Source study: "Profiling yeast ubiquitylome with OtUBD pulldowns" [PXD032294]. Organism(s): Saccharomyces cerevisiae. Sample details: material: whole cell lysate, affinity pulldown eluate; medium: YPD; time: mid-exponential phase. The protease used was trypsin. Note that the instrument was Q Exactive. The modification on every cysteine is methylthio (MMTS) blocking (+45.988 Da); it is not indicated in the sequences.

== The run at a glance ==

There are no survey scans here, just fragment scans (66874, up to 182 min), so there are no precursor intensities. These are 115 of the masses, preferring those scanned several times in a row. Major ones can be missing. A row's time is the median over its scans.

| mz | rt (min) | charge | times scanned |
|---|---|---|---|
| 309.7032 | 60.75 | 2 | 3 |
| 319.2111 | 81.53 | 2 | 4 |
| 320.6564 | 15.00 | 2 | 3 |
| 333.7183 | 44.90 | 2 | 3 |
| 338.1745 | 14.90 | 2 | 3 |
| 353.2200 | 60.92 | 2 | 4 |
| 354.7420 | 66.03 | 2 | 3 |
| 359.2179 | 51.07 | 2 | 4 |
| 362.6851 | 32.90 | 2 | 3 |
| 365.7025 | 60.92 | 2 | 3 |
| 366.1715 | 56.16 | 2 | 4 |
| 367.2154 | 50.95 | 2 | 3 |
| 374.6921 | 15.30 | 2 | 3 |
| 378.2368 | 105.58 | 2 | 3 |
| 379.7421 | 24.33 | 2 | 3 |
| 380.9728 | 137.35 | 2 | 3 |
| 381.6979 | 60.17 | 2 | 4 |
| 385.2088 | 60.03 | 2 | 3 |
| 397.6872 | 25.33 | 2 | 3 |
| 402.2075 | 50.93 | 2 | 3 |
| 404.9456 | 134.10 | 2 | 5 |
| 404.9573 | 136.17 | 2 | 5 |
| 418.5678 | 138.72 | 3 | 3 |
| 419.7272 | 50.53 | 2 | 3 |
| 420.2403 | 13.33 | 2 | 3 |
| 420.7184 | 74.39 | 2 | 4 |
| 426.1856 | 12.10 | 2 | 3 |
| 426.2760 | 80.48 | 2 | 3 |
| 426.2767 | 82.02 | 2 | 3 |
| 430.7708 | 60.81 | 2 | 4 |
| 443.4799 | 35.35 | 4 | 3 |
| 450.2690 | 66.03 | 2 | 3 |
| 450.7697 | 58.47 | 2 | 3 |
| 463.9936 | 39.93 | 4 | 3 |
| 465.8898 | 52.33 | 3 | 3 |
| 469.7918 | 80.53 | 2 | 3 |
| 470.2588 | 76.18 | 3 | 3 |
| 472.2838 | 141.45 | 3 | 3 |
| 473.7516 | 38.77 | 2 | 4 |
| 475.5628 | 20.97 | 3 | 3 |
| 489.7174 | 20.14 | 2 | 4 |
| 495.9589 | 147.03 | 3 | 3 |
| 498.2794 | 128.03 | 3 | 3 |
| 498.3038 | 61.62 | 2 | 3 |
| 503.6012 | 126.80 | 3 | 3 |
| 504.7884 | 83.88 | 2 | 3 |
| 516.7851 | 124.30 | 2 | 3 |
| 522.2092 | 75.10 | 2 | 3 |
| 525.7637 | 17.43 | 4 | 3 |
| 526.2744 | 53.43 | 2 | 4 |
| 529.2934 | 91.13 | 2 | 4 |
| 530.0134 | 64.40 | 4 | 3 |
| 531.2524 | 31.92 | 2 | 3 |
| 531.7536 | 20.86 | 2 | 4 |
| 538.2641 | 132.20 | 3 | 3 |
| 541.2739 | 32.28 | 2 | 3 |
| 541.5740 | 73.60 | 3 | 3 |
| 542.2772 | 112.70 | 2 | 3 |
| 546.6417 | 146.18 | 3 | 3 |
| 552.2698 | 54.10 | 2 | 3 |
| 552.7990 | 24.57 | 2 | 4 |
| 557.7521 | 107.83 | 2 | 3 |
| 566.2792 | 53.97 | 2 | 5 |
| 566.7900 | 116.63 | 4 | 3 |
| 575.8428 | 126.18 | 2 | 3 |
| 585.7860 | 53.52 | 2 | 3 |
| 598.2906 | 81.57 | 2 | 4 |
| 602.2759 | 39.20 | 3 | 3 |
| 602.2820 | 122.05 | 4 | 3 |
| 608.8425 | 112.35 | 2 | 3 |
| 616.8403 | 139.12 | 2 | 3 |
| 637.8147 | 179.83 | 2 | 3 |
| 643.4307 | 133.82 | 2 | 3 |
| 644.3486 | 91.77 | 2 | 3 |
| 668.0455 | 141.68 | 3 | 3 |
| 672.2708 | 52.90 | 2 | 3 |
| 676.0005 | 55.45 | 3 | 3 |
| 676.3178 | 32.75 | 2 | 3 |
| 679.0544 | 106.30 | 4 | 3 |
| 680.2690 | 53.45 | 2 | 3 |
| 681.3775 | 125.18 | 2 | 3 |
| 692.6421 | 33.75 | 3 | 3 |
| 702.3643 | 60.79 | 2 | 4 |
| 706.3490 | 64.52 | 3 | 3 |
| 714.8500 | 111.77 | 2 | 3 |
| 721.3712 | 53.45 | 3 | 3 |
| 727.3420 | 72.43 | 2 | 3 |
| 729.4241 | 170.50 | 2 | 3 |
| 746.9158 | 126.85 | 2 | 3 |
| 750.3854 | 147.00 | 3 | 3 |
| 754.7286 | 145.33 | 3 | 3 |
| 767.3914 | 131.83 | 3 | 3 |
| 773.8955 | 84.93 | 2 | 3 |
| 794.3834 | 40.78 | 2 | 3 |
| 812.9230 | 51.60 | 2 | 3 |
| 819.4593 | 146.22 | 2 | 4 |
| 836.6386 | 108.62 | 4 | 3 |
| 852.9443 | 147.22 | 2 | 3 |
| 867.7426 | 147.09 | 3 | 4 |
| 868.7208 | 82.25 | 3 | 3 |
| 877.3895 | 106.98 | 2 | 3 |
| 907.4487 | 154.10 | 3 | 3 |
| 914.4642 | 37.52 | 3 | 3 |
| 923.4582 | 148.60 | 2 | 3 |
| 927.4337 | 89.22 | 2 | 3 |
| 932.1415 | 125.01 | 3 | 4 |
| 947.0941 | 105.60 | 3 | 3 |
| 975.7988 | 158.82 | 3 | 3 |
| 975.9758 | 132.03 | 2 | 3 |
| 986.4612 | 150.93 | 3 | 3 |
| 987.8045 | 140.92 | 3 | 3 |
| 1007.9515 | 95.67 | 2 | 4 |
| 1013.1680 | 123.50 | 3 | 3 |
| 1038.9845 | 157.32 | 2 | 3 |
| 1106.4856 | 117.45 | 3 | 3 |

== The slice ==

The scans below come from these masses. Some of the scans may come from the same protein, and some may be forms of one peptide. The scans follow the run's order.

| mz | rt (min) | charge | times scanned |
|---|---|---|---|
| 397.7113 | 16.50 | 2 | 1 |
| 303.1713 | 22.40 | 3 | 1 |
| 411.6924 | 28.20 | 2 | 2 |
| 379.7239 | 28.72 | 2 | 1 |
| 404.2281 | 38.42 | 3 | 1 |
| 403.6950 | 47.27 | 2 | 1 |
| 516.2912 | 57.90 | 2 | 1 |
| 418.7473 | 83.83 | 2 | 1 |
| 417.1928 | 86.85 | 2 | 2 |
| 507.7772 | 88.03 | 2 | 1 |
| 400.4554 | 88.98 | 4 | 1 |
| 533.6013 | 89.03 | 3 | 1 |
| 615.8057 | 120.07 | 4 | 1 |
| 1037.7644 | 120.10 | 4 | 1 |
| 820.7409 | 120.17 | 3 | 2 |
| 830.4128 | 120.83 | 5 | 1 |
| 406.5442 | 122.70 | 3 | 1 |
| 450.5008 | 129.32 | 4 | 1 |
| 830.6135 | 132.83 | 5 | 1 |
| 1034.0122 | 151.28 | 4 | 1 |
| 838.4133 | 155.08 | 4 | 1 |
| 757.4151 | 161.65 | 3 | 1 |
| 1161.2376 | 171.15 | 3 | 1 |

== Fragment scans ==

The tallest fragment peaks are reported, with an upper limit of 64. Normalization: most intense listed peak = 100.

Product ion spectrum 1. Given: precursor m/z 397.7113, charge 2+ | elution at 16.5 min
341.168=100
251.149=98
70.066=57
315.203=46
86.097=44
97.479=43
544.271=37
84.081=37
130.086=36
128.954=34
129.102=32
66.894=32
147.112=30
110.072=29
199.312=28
Marked peaks: y1 +K = 147.11, y3 +PA = 315.20, y5 +DN = 544.27, y6^2+ +H = 341.17, b2 +LH = 251.15, y1-18 = 129.10, y1-17 = 130.09, immonium P = 70.07, immonium K-17 = 84.08, immonium L/I = 86.10, immonium H = 110.07
Peptide call: LHDNPAK (almost certain, 99%)
Source protein: Multifunctional protein URA2 (URA2, P07259)

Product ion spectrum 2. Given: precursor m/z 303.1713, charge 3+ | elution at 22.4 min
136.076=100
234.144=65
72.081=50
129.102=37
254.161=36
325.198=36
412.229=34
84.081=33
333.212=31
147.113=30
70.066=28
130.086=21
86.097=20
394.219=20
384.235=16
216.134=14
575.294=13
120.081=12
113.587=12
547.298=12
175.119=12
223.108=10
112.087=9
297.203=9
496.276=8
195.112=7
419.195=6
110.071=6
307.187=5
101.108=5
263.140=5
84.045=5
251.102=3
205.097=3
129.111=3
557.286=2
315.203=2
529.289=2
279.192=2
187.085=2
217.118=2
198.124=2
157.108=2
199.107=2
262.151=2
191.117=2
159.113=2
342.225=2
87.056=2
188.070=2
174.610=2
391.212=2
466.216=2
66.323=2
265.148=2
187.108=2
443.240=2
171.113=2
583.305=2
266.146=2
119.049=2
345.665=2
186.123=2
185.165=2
Marked peaks: y1 +K = 147.11, y2 +S = 234.14, y3 +V = 333.21, y4 +Y = 496.28, y5 +S = 583.31, b2 +RP = 254.16, b3 +A = 325.20, b4 +S = 412.23, b5 +Y = 575.29, y1-18 = 129.10, y1-17 = 130.09, y2-18 = 216.13, y2-17 = 217.12, y3-18 = 315.20, b3-18 = 307.19, b4-18 = 394.22, b5-18 = 557.29, a1 = 129.11, a3 = 297.20, a4 = 384.24, a5 = 547.30, internal VS-28 = 159.11, internal VS = 187.11, internal SY-28 = 223.11, internal SY = 251.10, internal YV = 263.14, internal PASY = 419.20, immonium P = 70.07, immonium V = 72.08, immonium K-17 = 84.08, immonium K = 101.11, immonium R-17 = 112.09, immonium Y = 136.08
Peptide call: RPASYVSK (almost certain, 99%)
Source protein: Multifunctional protein URA2 (URA2, P07259)

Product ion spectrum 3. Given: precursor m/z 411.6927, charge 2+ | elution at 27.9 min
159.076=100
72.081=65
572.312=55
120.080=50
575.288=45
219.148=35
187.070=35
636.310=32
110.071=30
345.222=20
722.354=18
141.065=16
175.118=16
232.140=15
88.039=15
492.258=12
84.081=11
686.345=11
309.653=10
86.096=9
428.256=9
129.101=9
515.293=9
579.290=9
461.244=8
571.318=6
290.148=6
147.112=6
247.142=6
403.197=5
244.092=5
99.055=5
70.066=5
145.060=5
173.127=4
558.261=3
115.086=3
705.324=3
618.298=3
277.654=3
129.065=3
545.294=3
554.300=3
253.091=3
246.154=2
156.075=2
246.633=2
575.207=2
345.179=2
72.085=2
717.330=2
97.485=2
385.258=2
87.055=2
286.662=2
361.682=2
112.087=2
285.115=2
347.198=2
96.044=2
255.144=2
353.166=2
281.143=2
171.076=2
Marked peaks: y1 +R = 175.12, y2 +G = 232.14, y3 +L = 345.22, y4 +M(ox) = 492.26, y4^2+ = 246.63, y5 +S = 579.29, y5^2+ = 290.15, y6 +G = 636.31, b2 +DA = 187.07, b3 +G = 244.09, y4-64 = 428.26, y5-64 = 515.29, y5-18^2+ = 281.14, y6-64 = 572.31, y6-18 = 618.30, y6-18^2+ = 309.65, a1 = 88.04, a2 = 159.08, immonium L/I = 86.10, immonium R-17 = 112.09
Peptide call: DAGSM(ox)LGR (almost certain, 99%)
Source protein: Multifunctional protein URA2 (URA2, P07259)

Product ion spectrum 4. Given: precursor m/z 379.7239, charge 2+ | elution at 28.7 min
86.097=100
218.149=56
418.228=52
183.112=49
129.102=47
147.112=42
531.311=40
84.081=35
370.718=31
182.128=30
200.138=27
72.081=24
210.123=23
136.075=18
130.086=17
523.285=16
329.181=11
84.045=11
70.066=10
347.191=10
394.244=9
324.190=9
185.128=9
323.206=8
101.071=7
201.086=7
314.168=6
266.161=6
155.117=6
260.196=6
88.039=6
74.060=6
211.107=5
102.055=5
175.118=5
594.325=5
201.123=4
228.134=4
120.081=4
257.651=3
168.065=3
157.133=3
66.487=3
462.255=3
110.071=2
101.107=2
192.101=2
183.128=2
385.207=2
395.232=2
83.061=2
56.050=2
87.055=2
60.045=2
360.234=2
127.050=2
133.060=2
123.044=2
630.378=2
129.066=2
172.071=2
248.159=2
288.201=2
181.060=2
Marked peaks: y1 +K = 147.11, y2 +A = 218.15, y3 +E = 347.19, y4 +A = 418.23, y5 +I = 531.31, y5^2+ = 266.16, y6 +V = 630.38, b2 +QV = 228.13, y1-18 = 129.10, y1-17 = 130.09, y2-17 = 201.12, y3-18 = 329.18, b2-18 = 210.12, b2-17 = 211.11, b3-18 = 323.21, b3-17 = 324.19, b4-18 = 394.24, b4-17 = 395.23, b5-18 = 523.29, b6-18 = 594.33, a1 = 101.07, a2 = 200.14, precursor-18^2+ = 370.72, internal IA-28 = 157.13, internal IA = 185.13, internal AE = 201.09, internal IAE = 314.17, internal IAEA = 385.21, immonium V = 72.08, immonium E-18 = 84.05, immonium K-17 = 84.08, immonium L/I = 86.10, immonium K = 101.11, immonium E = 102.06
Peptide call: QVIAEAK (almost certain, 99%)
Source protein: Multifunctional protein URA2 (URA2, P07259)

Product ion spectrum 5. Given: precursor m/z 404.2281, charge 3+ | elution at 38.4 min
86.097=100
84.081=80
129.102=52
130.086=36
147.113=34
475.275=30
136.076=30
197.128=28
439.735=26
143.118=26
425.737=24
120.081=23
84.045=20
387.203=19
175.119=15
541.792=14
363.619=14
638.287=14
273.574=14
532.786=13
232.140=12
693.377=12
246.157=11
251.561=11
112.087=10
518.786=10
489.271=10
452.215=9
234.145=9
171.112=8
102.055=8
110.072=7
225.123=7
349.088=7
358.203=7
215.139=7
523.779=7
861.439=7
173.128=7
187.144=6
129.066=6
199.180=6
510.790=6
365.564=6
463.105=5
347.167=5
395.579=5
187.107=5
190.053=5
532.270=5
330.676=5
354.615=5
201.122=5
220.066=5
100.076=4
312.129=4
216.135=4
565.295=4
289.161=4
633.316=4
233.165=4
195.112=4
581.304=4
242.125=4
Marked peaks: y1 +K = 147.11, y2 +S = 234.15, b6^2+ = 358.20, b7^2+ +Y = 439.74, b8^2+ +V = 489.27, b9^2+ +S = 532.79, y1-18 = 129.10, y1-17 = 130.09, y2-18 = 216.14, y5-18 = 565.30, b7-17 = 861.44, b9-18^2+ = 523.78, immonium K-17 = 84.08, immonium R-17 = 112.09, immonium F = 120.08, immonium Y = 136.08
Peptide call: FRRPASYVSK (highly likely, 90%)
Source protein: Multifunctional protein URA2 (URA2, P07259)

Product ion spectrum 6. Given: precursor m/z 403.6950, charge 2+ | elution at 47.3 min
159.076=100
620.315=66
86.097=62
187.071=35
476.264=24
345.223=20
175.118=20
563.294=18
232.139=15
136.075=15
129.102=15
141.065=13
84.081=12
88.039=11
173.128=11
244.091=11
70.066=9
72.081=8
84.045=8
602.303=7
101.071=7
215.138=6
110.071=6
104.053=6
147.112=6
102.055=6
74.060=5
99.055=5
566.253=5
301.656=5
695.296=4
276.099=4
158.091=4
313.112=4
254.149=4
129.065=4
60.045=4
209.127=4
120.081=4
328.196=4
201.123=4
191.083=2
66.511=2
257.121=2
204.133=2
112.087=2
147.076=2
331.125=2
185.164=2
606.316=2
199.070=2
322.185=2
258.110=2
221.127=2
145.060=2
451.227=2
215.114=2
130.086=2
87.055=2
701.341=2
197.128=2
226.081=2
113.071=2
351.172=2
Compared with scan 3, the neutral mass is about 16.00 Da lighter. The peaks in common include that scan's b2, b3, y1, y2 and y3. Shifted by that mass: scan 3's y4 to 476.26, y5 to 563.29, y6 to 620.32.
Marked peaks: y1 +R = 175.12, y2 +G = 232.14, y3 +L = 345.22, y4 +M = 476.26, y5 +S = 563.29, y6 +G = 620.32, b2 +DA = 187.07, b3 +G = 244.09, b4 +S = 331.13, y1-17 = 158.09, y2-17 = 215.11, y3-17 = 328.20, y6-18 = 602.30, y6-18^2+ = 301.66, b3-18 = 226.08, b4-18 = 313.11, a1 = 88.04, a2 = 159.08, internal AG-28 = 101.07, internal AG = 129.07, internal GS = 145.06, internal GSM = 276.10, immonium S = 60.05, immonium L/I = 86.10, immonium M = 104.05, immonium R-17 = 112.09
Peptide call: DAGSMLGR (almost certain, 99%)
Source protein: Multifunctional protein URA2 (URA2, P07259)

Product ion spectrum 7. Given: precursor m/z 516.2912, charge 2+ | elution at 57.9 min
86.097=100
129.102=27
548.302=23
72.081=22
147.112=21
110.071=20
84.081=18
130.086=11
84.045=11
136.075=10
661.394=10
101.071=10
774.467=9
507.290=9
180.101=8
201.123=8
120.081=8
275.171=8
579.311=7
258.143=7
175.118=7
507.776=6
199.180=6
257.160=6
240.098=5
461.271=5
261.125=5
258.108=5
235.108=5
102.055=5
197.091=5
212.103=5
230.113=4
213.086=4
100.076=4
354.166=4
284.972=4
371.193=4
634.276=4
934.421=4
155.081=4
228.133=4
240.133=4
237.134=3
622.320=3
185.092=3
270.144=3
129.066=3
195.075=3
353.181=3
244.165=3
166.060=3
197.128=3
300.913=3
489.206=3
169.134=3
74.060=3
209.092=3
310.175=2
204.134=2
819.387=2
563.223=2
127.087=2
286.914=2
Marked peaks: y1 +K = 147.11, y2 +Q = 275.17, y4 +SV = 461.27, y5 +S = 548.30, y6 +L = 661.39, y7 +L = 774.47, b2 +QE = 258.11, b3 +L = 371.19, y1-18 = 129.10, y1-17 = 130.09, y2-18 = 257.16, y2-17 = 258.14, b2-18 = 240.10, b3-18 = 353.18, b3-17 = 354.17, a1 = 101.07, a2 = 230.11, precursor-18^2+ = 507.29, precursor-17^2+ = 507.78, internal LS = 201.12, internal VQ = 228.13, immonium V = 72.08, immonium E-18 = 84.05, immonium K-17 = 84.08, immonium L/I = 86.10, immonium E = 102.06
Peptide call: QELLSSVQK (almost certain, 99%)
Source protein: Multifunctional protein URA2 (URA2, P07259)

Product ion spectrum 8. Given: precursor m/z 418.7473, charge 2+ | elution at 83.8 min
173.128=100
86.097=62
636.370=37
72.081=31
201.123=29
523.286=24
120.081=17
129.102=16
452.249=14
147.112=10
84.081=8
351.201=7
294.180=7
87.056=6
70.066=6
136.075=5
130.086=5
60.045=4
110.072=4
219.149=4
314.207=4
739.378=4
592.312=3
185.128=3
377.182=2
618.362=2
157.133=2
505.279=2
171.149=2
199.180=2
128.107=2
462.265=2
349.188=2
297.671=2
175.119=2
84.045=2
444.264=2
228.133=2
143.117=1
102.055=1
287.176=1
Marked peaks: y1 +K = 147.11, y2 +F = 294.18, y3 +G = 351.20, y4 +T = 452.25, y5 +A = 523.29, y6 +L = 636.37, b2 +SL = 201.12, b3 +L = 314.21, y1-18 = 129.10, y1-17 = 130.09, y5-18 = 505.28, y6-18 = 618.36, a1 = 60.05, a2 = 173.13, internal LA-28 = 157.13, internal LA = 185.13, internal ATGF = 377.18, immonium K-17 = 84.08, immonium L/I = 86.10, immonium F = 120.08
Peptide call: SLLATGFK (almost certain, 99%)
Source protein: Multifunctional protein URA2 (URA2, P07259)

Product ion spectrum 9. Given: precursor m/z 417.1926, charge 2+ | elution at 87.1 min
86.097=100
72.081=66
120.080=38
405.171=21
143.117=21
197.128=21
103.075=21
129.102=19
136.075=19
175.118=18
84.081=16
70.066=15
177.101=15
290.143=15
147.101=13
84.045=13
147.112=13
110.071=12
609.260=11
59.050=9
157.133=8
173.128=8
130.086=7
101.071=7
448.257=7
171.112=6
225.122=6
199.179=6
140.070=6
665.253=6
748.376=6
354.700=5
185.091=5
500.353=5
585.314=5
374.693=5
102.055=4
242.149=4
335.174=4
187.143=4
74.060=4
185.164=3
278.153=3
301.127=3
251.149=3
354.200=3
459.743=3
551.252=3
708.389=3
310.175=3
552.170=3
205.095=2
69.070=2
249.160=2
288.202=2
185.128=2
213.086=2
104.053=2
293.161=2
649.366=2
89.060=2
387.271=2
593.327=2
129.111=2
Marked peaks: y1 +R = 175.12, y2 +D = 290.14, y3 +D = 405.17, y5 +GF = 609.26, b2 +(pyro)-QL = 225.12, a1 = 84.05, a2 = 197.13, immonium L/I = 86.10, immonium Q = 101.07, immonium F = 120.08
Peptide call: (pyro)-QLGFDDR (highly likely, 95%)
Source protein: Multifunctional protein URA2 (URA2, P07259)

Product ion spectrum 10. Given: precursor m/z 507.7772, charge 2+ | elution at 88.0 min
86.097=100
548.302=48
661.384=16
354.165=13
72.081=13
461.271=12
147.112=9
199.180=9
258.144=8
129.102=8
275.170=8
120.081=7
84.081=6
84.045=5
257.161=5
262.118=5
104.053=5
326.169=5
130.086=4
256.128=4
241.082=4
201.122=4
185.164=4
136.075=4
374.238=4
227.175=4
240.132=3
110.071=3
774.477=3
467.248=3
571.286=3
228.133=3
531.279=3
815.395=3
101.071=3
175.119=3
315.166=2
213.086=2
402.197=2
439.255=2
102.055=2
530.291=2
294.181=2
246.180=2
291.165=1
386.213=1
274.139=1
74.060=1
Relative to scan 7, the neutral mass is about 17.03 Da lighter. The peaks in common include that scan's y1, y2, y4, y5 and y6. Moved by the same mass: that scan's b2 to 241.08, b3 to 354.17.
Marked peaks: y1 +K = 147.11, y2 +Q = 275.17, y3 +V = 374.24, y4 +S = 461.27, y5 +S = 548.30, y6 +L = 661.38, b2 +(pyro)-QE = 241.08, b3 +L = 354.17, b4 +L = 467.25, y1-18 = 129.10, y1-17 = 130.09, y2-18 = 257.16, y2-17 = 258.14, y5-18 = 530.29, y5-17 = 531.28, a1 = 84.05, a2 = 213.09, a3 = 326.17, a4 = 439.26, internal LL-28 = 199.18, internal LS = 201.12, internal LL = 227.18, internal VQ = 228.13, internal SSV-18 = 256.13, internal SSV = 274.14, internal SVQ = 315.17, internal SSVQ = 402.20, immonium V = 72.08, immonium K-17 = 84.08, immonium L/I = 86.10, immonium Q = 101.07, immonium E = 102.06
Peptide call: (pyro)-QELLSSVQK (almost certain, 99%)
Source protein: Multifunctional protein URA2 (URA2, P07259)

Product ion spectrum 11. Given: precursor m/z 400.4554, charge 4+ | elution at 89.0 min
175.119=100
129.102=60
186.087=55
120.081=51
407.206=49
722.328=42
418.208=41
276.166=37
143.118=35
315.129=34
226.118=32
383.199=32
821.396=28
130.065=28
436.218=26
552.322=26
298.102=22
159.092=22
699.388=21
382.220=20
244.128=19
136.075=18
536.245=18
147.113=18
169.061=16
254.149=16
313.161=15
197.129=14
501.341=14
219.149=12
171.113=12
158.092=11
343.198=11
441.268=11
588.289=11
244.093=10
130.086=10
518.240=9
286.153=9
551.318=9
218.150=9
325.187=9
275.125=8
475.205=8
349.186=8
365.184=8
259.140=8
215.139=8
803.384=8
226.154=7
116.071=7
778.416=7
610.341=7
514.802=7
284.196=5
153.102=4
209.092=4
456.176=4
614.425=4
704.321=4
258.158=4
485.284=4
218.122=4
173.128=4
Marked peaks: y1 +R = 175.12, y2 +T = 276.17, y3 +M = 407.21, y4 +E = 536.25, y5 +W = 722.33, y6 +V = 821.40, b3 +KGY = 349.19, b4 +S = 436.22, y1-17 = 158.09, y2-18 = 258.16, y2-17 = 259.14, y4-18 = 518.24, y5-18 = 704.32, y6-18 = 803.38, b4-18 = 418.21, b10-17^2+ = 588.29, internal VDK = 343.20, immonium Y = 136.08, immonium W = 159.09
Peptide call: KGYSVDKVWEMTR (almost certain, 99%)
Source protein: Multifunctional protein URA2 (URA2, P07259)

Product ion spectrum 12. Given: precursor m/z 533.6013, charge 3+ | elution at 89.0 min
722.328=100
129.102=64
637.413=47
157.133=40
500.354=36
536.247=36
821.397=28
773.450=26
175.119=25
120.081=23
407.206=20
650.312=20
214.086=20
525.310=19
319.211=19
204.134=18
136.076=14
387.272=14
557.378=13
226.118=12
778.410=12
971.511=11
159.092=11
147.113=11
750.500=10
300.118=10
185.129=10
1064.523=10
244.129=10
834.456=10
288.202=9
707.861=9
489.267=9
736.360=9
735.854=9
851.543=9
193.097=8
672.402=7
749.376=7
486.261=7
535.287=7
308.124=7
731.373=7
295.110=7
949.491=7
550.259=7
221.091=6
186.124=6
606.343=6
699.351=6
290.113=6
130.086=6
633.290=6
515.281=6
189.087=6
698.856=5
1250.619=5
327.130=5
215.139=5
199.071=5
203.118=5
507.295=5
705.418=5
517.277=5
The same neutral mass as scan 11, at another charge and at about the same time. Shared peaks include that scan's y1, y3, y4, y5 and y6.
Marked peaks: y1 +R = 175.12, y3 +MT = 407.21, y4 +E = 536.25, y5 +W = 722.33, y6 +V = 821.40, y7 +K = 949.49, y8 +D = 1064.52, y10 +SV = 1250.62, y12^2+ +GY = 735.85, b2 +KG = 186.12, b5 +YSV = 535.29, b6 +D = 650.31, b7 +K = 778.41, b5-18 = 517.28, b6-17 = 633.29, a5 = 507.30, internal GYS-18 = 290.11, internal GYS = 308.12, immonium Y = 136.08, immonium W = 159.09, y12^2+ 13C = 736.36
Peptide call: KGYSVDKVWEMTR (highly likely, 90%)
Source protein: Multifunctional protein URA2 (URA2, P07259)

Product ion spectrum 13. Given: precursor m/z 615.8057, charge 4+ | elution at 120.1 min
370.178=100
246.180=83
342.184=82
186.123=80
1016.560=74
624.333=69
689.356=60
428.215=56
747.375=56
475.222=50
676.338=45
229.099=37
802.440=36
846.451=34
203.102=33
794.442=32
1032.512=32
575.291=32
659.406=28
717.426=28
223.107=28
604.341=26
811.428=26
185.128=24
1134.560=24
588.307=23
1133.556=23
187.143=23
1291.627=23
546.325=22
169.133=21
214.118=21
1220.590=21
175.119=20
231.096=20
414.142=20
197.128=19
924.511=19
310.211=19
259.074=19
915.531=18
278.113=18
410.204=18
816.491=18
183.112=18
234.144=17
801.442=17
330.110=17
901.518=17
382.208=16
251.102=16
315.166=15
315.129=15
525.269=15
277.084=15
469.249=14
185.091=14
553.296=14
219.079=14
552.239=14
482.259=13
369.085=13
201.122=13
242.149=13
Marked peaks: y2 +SK = 234.14, y5 +FGH = 575.29, y6 +T = 676.34, y7 +A = 747.38, y8 +V = 846.45, y10 +GE = 1032.51, y11 +T = 1133.56, y12 +S = 1220.59, y13 +A = 1291.63, b2 +LA = 185.13, b3 +G = 242.15, b5 +AD = 428.22, b6 +P = 525.27, b7 +V = 624.33, b9 +LG = 794.44, b5-18 = 410.20, internal PVL = 310.21, internal AGAD = 315.13, y11 13C = 1134.56
Peptide call: LAGADPVLGVEM(ox)ASTGEVATFGHSK (almost certain, 99%)
Source protein: Multifunctional protein URA2 (URA2, P07259)

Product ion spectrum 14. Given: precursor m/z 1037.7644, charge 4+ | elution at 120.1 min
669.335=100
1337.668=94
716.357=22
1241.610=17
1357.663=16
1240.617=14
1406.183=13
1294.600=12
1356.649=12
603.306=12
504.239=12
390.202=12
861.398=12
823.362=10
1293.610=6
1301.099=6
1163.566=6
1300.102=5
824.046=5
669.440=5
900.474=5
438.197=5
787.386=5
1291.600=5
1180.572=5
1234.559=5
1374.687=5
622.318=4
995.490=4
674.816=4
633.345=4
Marked peaks: y6 = 716.36, y7 +A = 787.39, y8 +L = 900.47, y11 +PQD = 1240.62, y12 +P = 1337.67, y12^2+ = 669.34, y33^3+ = 1163.57, b9 = 995.49, b12^2+ +SEH = 674.82, b25^2+ = 1300.10, b26^2+ +I = 1356.65, b27^2+ +V = 1406.18, b24-18^2+ = 1234.56, b25-17^2+ = 1291.60, internal PPQD = 438.20, internal PPQDLA = 622.32, y11 13C = 1241.61
Peptide call: NGELVM(ox)HVVSEHVENAGVHSGDATLIVPPQDLAPETVDR (highly likely, 90%)
Source protein: Multifunctional protein URA2 (URA2, P07259)

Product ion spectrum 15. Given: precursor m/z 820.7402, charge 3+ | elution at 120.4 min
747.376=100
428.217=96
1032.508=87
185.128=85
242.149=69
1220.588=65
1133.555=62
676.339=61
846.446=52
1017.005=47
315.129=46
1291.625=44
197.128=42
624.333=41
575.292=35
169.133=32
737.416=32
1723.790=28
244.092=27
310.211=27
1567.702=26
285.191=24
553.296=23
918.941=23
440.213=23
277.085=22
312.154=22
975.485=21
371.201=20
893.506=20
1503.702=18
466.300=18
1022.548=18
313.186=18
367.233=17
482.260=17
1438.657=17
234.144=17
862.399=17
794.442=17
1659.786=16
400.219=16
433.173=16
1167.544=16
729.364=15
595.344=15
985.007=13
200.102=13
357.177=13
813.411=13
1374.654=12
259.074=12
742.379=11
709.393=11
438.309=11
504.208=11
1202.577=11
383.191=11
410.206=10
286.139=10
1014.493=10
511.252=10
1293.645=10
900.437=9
Same neutral mass as scan 13, in a different charge state and at about the same time. The peaks in common include that scan's y5, y6, y7, y8, y10, y11, y12 and y13.
Marked peaks: y2 +SK = 234.14, y3 +H = 371.20, y5 +FG = 575.29, y6 +T = 676.34, y7 +A = 747.38, y8 +V = 846.45, y9 +E = 975.49, y10 +G = 1032.51, y11 +T = 1133.56, y12 +S = 1220.59, y13 +A = 1291.63, y14 +M(ox) = 1438.66, y15 +E = 1567.70, y17 +GV = 1723.79, y17^2+ = 862.40, y18^2+ +L = 918.94, y20^2+ +PV = 1017.01, b2 +LA = 185.13, b3 +G = 242.15, b4 +A = 313.19, b5 +D = 428.22, b7 +PV = 624.33, b8 +L = 737.42, b9 +G = 794.44, b10 +V = 893.51, b11 +E = 1022.55, y7-18 = 729.36, y10-18 = 1014.49, y12-18 = 1202.58, y14-64 = 1374.65, y15-64 = 1503.70, y17-64 = 1659.79, y20-64^2+ = 985.01, b5-18 = 410.21, a4 = 285.19, a5 = 400.22, internal PV-28 = 169.13, internal PV = 197.13, internal AGA = 200.10, internal GAD = 244.09, internal EM(ox)-18 = 259.07, internal EM(ox) = 277.09, internal GVE = 286.14, internal PVL = 310.21, internal DPV = 312.15, internal AGAD = 315.13, internal GEVA = 357.18, internal PVLG = 367.23, internal ADPV = 383.19, internal GVEM(ox) = 433.17, internal PVLGV = 466.30, internal PVLGVE = 595.34
Peptide call: LAGADPVLGVEM(ox)ASTGEVATFGHSK (almost certain, 99%)
Source protein: Multifunctional protein URA2 (URA2, P07259)

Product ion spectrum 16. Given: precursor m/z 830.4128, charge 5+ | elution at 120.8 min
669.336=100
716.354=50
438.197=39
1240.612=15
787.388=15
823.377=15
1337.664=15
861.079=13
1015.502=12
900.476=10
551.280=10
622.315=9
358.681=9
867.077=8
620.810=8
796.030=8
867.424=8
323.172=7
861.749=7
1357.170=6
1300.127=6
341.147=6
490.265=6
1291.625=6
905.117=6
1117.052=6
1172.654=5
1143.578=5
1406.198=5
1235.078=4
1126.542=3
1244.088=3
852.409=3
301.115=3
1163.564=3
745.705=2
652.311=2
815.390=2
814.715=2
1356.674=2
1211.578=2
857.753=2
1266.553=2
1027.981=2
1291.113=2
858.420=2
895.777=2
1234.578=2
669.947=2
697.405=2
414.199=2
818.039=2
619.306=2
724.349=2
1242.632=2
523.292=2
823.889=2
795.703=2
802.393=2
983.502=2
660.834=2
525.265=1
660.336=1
Same neutral mass as scan 14, at another charge. Shared peaks include that scan's b27^2+, y6, y7, y8, y11, y12, y12^2+ and y33^3+.
Marked peaks: y4 = 490.27, y5 +E = 619.31, y6 +P = 716.35, y6^2+ = 358.68, y7 +A = 787.39, y8 +L = 900.48, y9 +D = 1015.50, y10 +Q = 1143.58, y11 +P = 1240.61, y11^2+ = 620.81, y12 +P = 1337.66, y12^2+ = 669.34, y33^3+ = 1163.56, b3 +NGE = 301.12, b4 +L = 414.20, b11 = 1211.58, b13^2+ +HV = 724.35, b19^2+ = 1027.98, b23^3+ = 795.70, b25^2+ +TL = 1300.13, b25^3+ = 867.08, b26^2+ +I = 1356.67, b27^2+ +V = 1406.20, y10-17 = 1126.54, y12-18^2+ = 660.34, y12-17^2+ = 660.83, b24-18^2+ = 1234.58, b24-17^2+ = 1235.08, b25-18^2+ = 1291.11, b25-17^2+ = 1291.63, internal PPQ = 323.17, internal PQD = 341.15, internal PPQD = 438.20, internal PQDLA = 525.27, internal PPQDL = 551.28, internal PPQDLA = 622.32, b26^2+ 13C = 1357.17
Peptide call: NGELVM(ox)HVVSEHVENAGVHSGDATLIVPPQDLAPETVDR (highly likely, 90%)
Source protein: Multifunctional protein URA2 (URA2, P07259)

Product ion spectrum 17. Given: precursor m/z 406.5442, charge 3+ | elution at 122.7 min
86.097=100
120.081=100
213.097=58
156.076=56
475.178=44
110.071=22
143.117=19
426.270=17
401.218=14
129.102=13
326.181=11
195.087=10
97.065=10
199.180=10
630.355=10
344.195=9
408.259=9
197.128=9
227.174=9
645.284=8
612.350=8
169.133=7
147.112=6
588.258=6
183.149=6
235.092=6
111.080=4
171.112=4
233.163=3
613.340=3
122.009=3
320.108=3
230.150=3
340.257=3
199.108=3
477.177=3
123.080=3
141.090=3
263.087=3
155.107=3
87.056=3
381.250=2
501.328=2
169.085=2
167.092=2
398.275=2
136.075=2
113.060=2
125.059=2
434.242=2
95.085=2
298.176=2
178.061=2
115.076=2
Marked peaks: y1 +H = 156.08, y2 +G = 213.10, y3 +L = 326.18, y4 +C = 475.18, y5 +I = 588.26, y6 +G = 645.28, b2 +KT = 230.15, b4 +PV = 426.27, b6 +FG = 630.36, y2-18 = 195.09, b4-18 = 408.26, b6-18 = 612.35, a4 = 398.28, internal GI-28 = 143.12, internal PV-28 = 169.13, internal GI = 171.11, internal PV = 197.13, internal TP = 199.11, internal IC-28 = 235.09, internal IC = 263.09, internal TPV = 298.18, internal GIC = 320.11, internal PVF = 344.20, internal PVFG = 401.22, immonium L/I = 86.10, immonium H = 110.07, immonium F = 120.08
Peptide call: KTPVFGICLGH (almost certain, 99%)
Source protein: Multifunctional protein URA2 (URA2, P07259)

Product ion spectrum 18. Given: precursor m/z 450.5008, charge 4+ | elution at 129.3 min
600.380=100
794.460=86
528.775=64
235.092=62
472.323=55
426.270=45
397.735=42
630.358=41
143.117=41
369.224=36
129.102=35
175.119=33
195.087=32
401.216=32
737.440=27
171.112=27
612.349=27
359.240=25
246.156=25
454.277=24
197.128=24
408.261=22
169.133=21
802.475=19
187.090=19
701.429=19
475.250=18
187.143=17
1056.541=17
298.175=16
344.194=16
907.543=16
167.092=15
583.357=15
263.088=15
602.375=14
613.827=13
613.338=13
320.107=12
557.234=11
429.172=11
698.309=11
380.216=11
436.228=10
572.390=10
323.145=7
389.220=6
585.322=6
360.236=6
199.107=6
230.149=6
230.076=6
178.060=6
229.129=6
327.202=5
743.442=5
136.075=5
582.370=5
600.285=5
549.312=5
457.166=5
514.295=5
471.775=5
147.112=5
Compared with scan 17, the neutral mass is about 581.36 Da heavier. The peaks in common include that scan's b2, b4 and b6. Shifted by that mass: that scan's y1 to 737.44 (y6 here), y2 to 794.46 (y7 here), y3 to 907.54 (y8 here), y4 to 1056.54 (y9 here).
Marked peaks: y1 +R = 175.12, y2 +A = 246.16, y3 +I = 359.24, y4 +L = 472.32, y5 +Q = 600.38, y6 +H = 737.44, y6^2+ = 369.22, y7 +G = 794.46, y7^2+ = 397.74, y8 +L = 907.54, y8^2+ = 454.28, y9 +C = 1056.54, y9^2+ = 528.78, y10^2+ +I = 585.32, y11^2+ +G = 613.83, b2 +KT = 230.15, b3 +P = 327.20, b4 +V = 426.27, b6 +FG = 630.36, b7 +I = 743.44, y2-17 = 229.13, y5-17 = 583.36, y7-17^2+ = 389.22, b4-18 = 408.26, b6-18 = 612.35, b6-17 = 613.34, internal GI-28 = 143.12, internal GH-28 = 167.09, internal PV-28 = 169.13, internal GI = 171.11, internal GH = 195.09, internal PV = 197.13, internal TP = 199.11, internal IC-28 = 235.09, internal IC = 263.09, internal TPV = 298.18, internal GIC = 320.11, internal GHQ = 323.15, internal PVF = 344.19, internal PVFG = 401.22, internal LGHQ = 436.23, internal CLGH = 457.17
Peptide call: KTPVFGICLGHQLIAR (almost certain, 99%)
Source protein: Multifunctional protein URA2 (URA2, P07259)

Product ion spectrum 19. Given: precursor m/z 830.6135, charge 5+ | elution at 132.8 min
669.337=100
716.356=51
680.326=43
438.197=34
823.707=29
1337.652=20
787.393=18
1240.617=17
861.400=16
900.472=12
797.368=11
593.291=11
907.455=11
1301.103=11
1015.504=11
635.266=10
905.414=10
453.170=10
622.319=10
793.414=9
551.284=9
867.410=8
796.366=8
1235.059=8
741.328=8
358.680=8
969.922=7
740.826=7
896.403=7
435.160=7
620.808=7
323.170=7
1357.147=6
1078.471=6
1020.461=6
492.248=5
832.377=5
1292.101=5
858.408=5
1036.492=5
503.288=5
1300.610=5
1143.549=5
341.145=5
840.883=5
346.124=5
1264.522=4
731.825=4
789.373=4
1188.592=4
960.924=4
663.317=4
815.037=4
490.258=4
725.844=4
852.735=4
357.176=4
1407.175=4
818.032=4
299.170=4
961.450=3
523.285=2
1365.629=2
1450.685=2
Against scan 14, this peptide measures about 1.00 Da heavier. The peaks in common include that scan's y6, y7, y8, y11, y12 and y12^2+. Moved by the same mass, divided by the ion's charge: scan 14's b25^2+ to 1300.61, b26^2+ to 1357.15.
Marked peaks: y4 = 490.26, y6 +PE = 716.36, y6^2+ = 358.68, y7 +A = 787.39, y8 +L = 900.47, y9 +D = 1015.50, y10 +Q = 1143.55, y11 +P = 1240.62, y11^2+ = 620.81, y12 +P = 1337.65, y12^2+ = 669.34, b14^2+ = 789.37, b25^2+ = 1300.61, b25^3+ = 867.41, b26^2+ +I = 1357.15, b24-18^2+ = 1235.06, b25-17^2+ = 1292.10, internal PPQ = 323.17, internal PQD = 341.15, internal QDL = 357.18, internal PPQD = 438.20, internal PPQDL = 551.28, internal PPQDLA = 622.32, b25^2+ 13C = 1301.10
Peptide call: N(deam)GELVM(ox)HVVSEHVENAGVHSGDATLIVPPQDLAPETVDR (about even, 50%) / NGELVM(ox)HVVSEHVENAGVHSGDATLIVPPQDLAPETVDR picked at isotope +1 (less likely, 10%) / NGELVM(ox)HVVSEHVEN(deam)AGVHSGDATLIVPPQDLAPETVDR (less likely, 5%)
Source protein: Multifunctional protein URA2 (URA2, P07259), if the peptide is right

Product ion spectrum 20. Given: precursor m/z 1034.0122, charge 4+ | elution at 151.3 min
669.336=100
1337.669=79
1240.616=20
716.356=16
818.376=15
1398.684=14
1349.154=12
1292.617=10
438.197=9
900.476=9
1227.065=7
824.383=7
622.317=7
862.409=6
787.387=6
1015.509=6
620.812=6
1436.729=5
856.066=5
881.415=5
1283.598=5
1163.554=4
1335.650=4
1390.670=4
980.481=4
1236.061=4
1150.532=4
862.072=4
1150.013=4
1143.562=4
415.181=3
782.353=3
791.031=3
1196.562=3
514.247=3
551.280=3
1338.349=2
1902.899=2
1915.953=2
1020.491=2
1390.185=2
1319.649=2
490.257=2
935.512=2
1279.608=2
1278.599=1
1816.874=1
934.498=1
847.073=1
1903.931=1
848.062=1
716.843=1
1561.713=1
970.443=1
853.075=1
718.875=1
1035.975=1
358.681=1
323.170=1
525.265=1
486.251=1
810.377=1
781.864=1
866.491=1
Relative to scan 16, this peptide measures about 15.01 Da lighter. The peaks in common include scan 16's y7, y8, y9, y10, y11, y11^2+, y12 and y12^2+. Moved by the same mass, divided by the ion's charge: scan 16's b11 to 1196.56, b13^2+ to 716.84, b19^2+ to 1020.49, b25^2+ to 1292.62, b25^3+ to 862.07.
Marked peaks: y4 = 490.26, y6 +PE = 716.36, y6^2+ = 358.68, y7 +A = 787.39, y8 +L = 900.48, y9 +D = 1015.51, y10 +Q = 1143.56, y11 +P = 1240.62, y11^2+ = 620.81, y12 +P = 1337.67, y12^2+ = 669.34, y13 +V = 1436.73, y13^2+ = 718.88, b4 = 415.18, b5 +V = 514.25, b7 +MH = 782.35, b8 +V = 881.42, b9 +V = 980.48, b11 +SE = 1196.56, b13^2+ +HV = 716.84, b14 +E = 1561.71, b18 = 1902.90, b19^2+ +H = 1020.49, b22^2+ +SGD = 1150.01, b24^2+ +AT = 1236.06, b24^3+ = 824.38, b25^2+ +L = 1292.62, b25^3+ = 862.07, b26^2+ +I = 1349.15, b27^2+ +V = 1398.68, y12-18 = 1319.65, b10-18^2+ = 525.27, b24-18^2+ = 1227.07, b25-18^2+ = 1283.60, b27-17^2+ = 1390.19, a5 = 486.25, internal PPQ = 323.17, internal PPQD = 438.20, internal PPQDL = 551.28, internal PPQDLA = 622.32, b25^3+ 13C = 862.41
Peptide call: N(deam)GELVMHVVSEHVENAGVHSGDATLIVPPQDLAPETVDR (highly likely, 95%)
Source protein: Multifunctional protein URA2 (URA2, P07259)

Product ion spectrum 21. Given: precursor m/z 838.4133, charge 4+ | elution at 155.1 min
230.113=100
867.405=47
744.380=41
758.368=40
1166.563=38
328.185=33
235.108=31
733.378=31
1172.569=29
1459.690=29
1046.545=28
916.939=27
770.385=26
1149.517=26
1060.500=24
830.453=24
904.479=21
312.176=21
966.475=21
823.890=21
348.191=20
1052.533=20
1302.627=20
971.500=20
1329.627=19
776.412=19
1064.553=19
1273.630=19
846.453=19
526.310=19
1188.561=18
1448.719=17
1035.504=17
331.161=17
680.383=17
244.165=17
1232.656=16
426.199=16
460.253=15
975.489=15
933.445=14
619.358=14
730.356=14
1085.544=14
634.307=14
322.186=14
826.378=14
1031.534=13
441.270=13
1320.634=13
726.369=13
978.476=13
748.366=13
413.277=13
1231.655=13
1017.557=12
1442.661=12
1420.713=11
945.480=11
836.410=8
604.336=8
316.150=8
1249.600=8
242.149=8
Marked peaks: y2 +HR = 312.18, y4 +TL = 526.31, y6 +AM(ox) = 744.38, y8 +NI = 971.50, y9 +N = 1085.54, y10 +S = 1172.57, y11 +T = 1273.63, y14^2+ +GGQ = 758.37, y15^2+ +M = 823.89, y16^2+ +S = 867.41, y17^2+ +V = 916.94, y18^2+ +V = 966.48, y23^2+ = 1188.56, b3 +VLD = 328.19, b4 +I = 441.27, b5 +Y = 604.34, b6 +E = 733.38, b7 +I = 846.45, b8 +E = 975.49, b12 = 1320.63, y6-64 = 680.38, y6-18 = 726.37, y20-18^2+ = 1035.50, b12-18 = 1302.63, a4 = 413.28, internal SSGV = 331.16
Peptide call: VLDIYEIENSSGVVVSMGGQTSNNIAM(ox)TLHR (almost certain, 99%)
Source protein: Multifunctional protein URA2 (URA2, P07259)

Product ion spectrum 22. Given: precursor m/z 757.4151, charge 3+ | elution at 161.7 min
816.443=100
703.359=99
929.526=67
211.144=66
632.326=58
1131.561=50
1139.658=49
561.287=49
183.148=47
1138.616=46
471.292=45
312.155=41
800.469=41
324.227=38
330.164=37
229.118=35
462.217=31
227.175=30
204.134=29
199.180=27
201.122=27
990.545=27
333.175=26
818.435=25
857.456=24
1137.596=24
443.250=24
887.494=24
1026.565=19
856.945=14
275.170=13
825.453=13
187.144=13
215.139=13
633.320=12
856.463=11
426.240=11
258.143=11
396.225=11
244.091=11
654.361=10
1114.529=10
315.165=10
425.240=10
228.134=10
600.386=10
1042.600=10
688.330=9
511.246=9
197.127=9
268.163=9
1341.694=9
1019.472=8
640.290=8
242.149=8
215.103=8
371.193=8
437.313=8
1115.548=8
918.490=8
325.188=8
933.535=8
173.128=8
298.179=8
Marked peaks: y2 +GK = 204.13, y3 +E = 333.18, y4 +E = 462.22, y5 +V = 561.29, y6 +A = 632.33, y7 +A = 703.36, y9 +LL = 929.53, y10 +L = 1042.60, y11 +P = 1139.66, b2 +VD = 215.10, b4 +VG = 371.19, b7 +M(ox)GI = 688.33, b8 +K = 816.44, b11 +DSL = 1131.56, b13 +PL = 1341.69, y3-18 = 315.17, b6-64 = 511.25, b11-17 = 1114.53, internal SL-28 = 173.13, internal LP-28 = 183.15, internal LL-28 = 199.18, internal SL = 201.12, internal LP = 211.14, internal LL = 227.18, internal VE = 229.12, internal AAV = 242.15, internal LPL = 324.23, internal LPLL = 437.31
Peptide call: VDVGM(ox)GIKDSLPLLLAAVEEGK (almost certain, 99%)
Source protein: Multifunctional protein URA2 (URA2, P07259)

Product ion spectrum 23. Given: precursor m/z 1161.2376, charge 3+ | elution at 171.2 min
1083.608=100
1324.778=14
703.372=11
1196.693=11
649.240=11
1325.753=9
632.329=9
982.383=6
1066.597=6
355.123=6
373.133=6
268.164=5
Marked peaks: y6 = 632.33, y7 +A = 703.37, y11 = 1083.61, y12 +L = 1196.69, y14 +GA = 1324.78, b3 +EDQ = 373.13, b5 +EF = 649.24, b7 +FW = 982.38, y11-17 = 1066.60, b3-18 = 355.12, internal PVA = 268.16
Peptide call: EDQEFFWNNLDSIDAFSVGALPVALANVTGNK (highly likely, 90%)
Source protein: Multifunctional protein URA2 (URA2, P07259)

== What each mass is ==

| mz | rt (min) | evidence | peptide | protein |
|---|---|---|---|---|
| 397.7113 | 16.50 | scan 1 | LHDNPAK | URA2 |
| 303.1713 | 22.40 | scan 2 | RPASYVSK | URA2 |
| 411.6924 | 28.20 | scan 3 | DAGSM(ox)LGR | URA2 |
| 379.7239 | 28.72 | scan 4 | QVIAEAK | URA2 |
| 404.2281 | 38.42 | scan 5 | FRRPASYVSK | URA2 |
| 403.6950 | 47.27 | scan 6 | DAGSMLGR | URA2 |
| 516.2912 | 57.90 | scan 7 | QELLSSVQK | URA2 |
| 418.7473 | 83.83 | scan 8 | SLLATGFK | URA2 |
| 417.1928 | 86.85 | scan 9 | (pyro)-QLGFDDR | URA2 |
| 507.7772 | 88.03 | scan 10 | (pyro)-QELLSSVQK | URA2 |
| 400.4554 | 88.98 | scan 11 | KGYSVDKVWEMTR | URA2 |
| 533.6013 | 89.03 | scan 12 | KGYSVDKVWEMTR | URA2 |
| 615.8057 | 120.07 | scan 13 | LAGADPVLGVEM(ox)ASTGEVATFGHSK | URA2 |
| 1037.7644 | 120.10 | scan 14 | NGELVM(ox)HVVSEHVENAGVHSGDATLIVPPQDLAPETVDR | URA2 |
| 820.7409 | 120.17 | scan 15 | LAGADPVLGVEM(ox)ASTGEVATFGHSK | URA2 |
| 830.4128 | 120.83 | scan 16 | NGELVM(ox)HVVSEHVENAGVHSGDATLIVPPQDLAPETVDR | URA2 |
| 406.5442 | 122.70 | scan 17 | KTPVFGICLGH | URA2 |
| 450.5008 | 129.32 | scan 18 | KTPVFGICLGHQLIAR | URA2 |
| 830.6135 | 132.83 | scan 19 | N(deam)GELVM(ox)HVVSEHVENAGVHSGDATLIVPPQDLAPETVDR (uncertain) | URA2, if the peptide is right |
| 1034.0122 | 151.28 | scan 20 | N(deam)GELVMHVVSEHVENAGVHSGDATLIVPPQDLAPETVDR | URA2 |
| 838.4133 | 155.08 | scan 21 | VLDIYEIENSSGVVVSMGGQTSNNIAM(ox)TLHR | URA2 |
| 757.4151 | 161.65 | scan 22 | VDVGM(ox)GIKDSLPLLLAAVEEGK | URA2 |
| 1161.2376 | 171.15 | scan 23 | EDQEFFWNNLDSIDAFSVGALPVALANVTGNK | URA2 |

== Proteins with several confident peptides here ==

- Scans 1, 2, 3, 4, 5, 6, 7, 8, 9, 10, 11, 12, 13, 14, 15, 16, 17, 18, 20, 21, 22 and 23: 16 peptides of Multifunctional protein URA2 (URA2, P07259). These scans cover residues 153-160, 295-310, 865-877, 915-921, 1046-1076, 1190-1228, 1319-1343, 1350-1357, 1374-1382, 1447-1456, 1628-1634, 1702-1755 and 1765-1771 of its 2214 residues. Scan 19 may belong here too.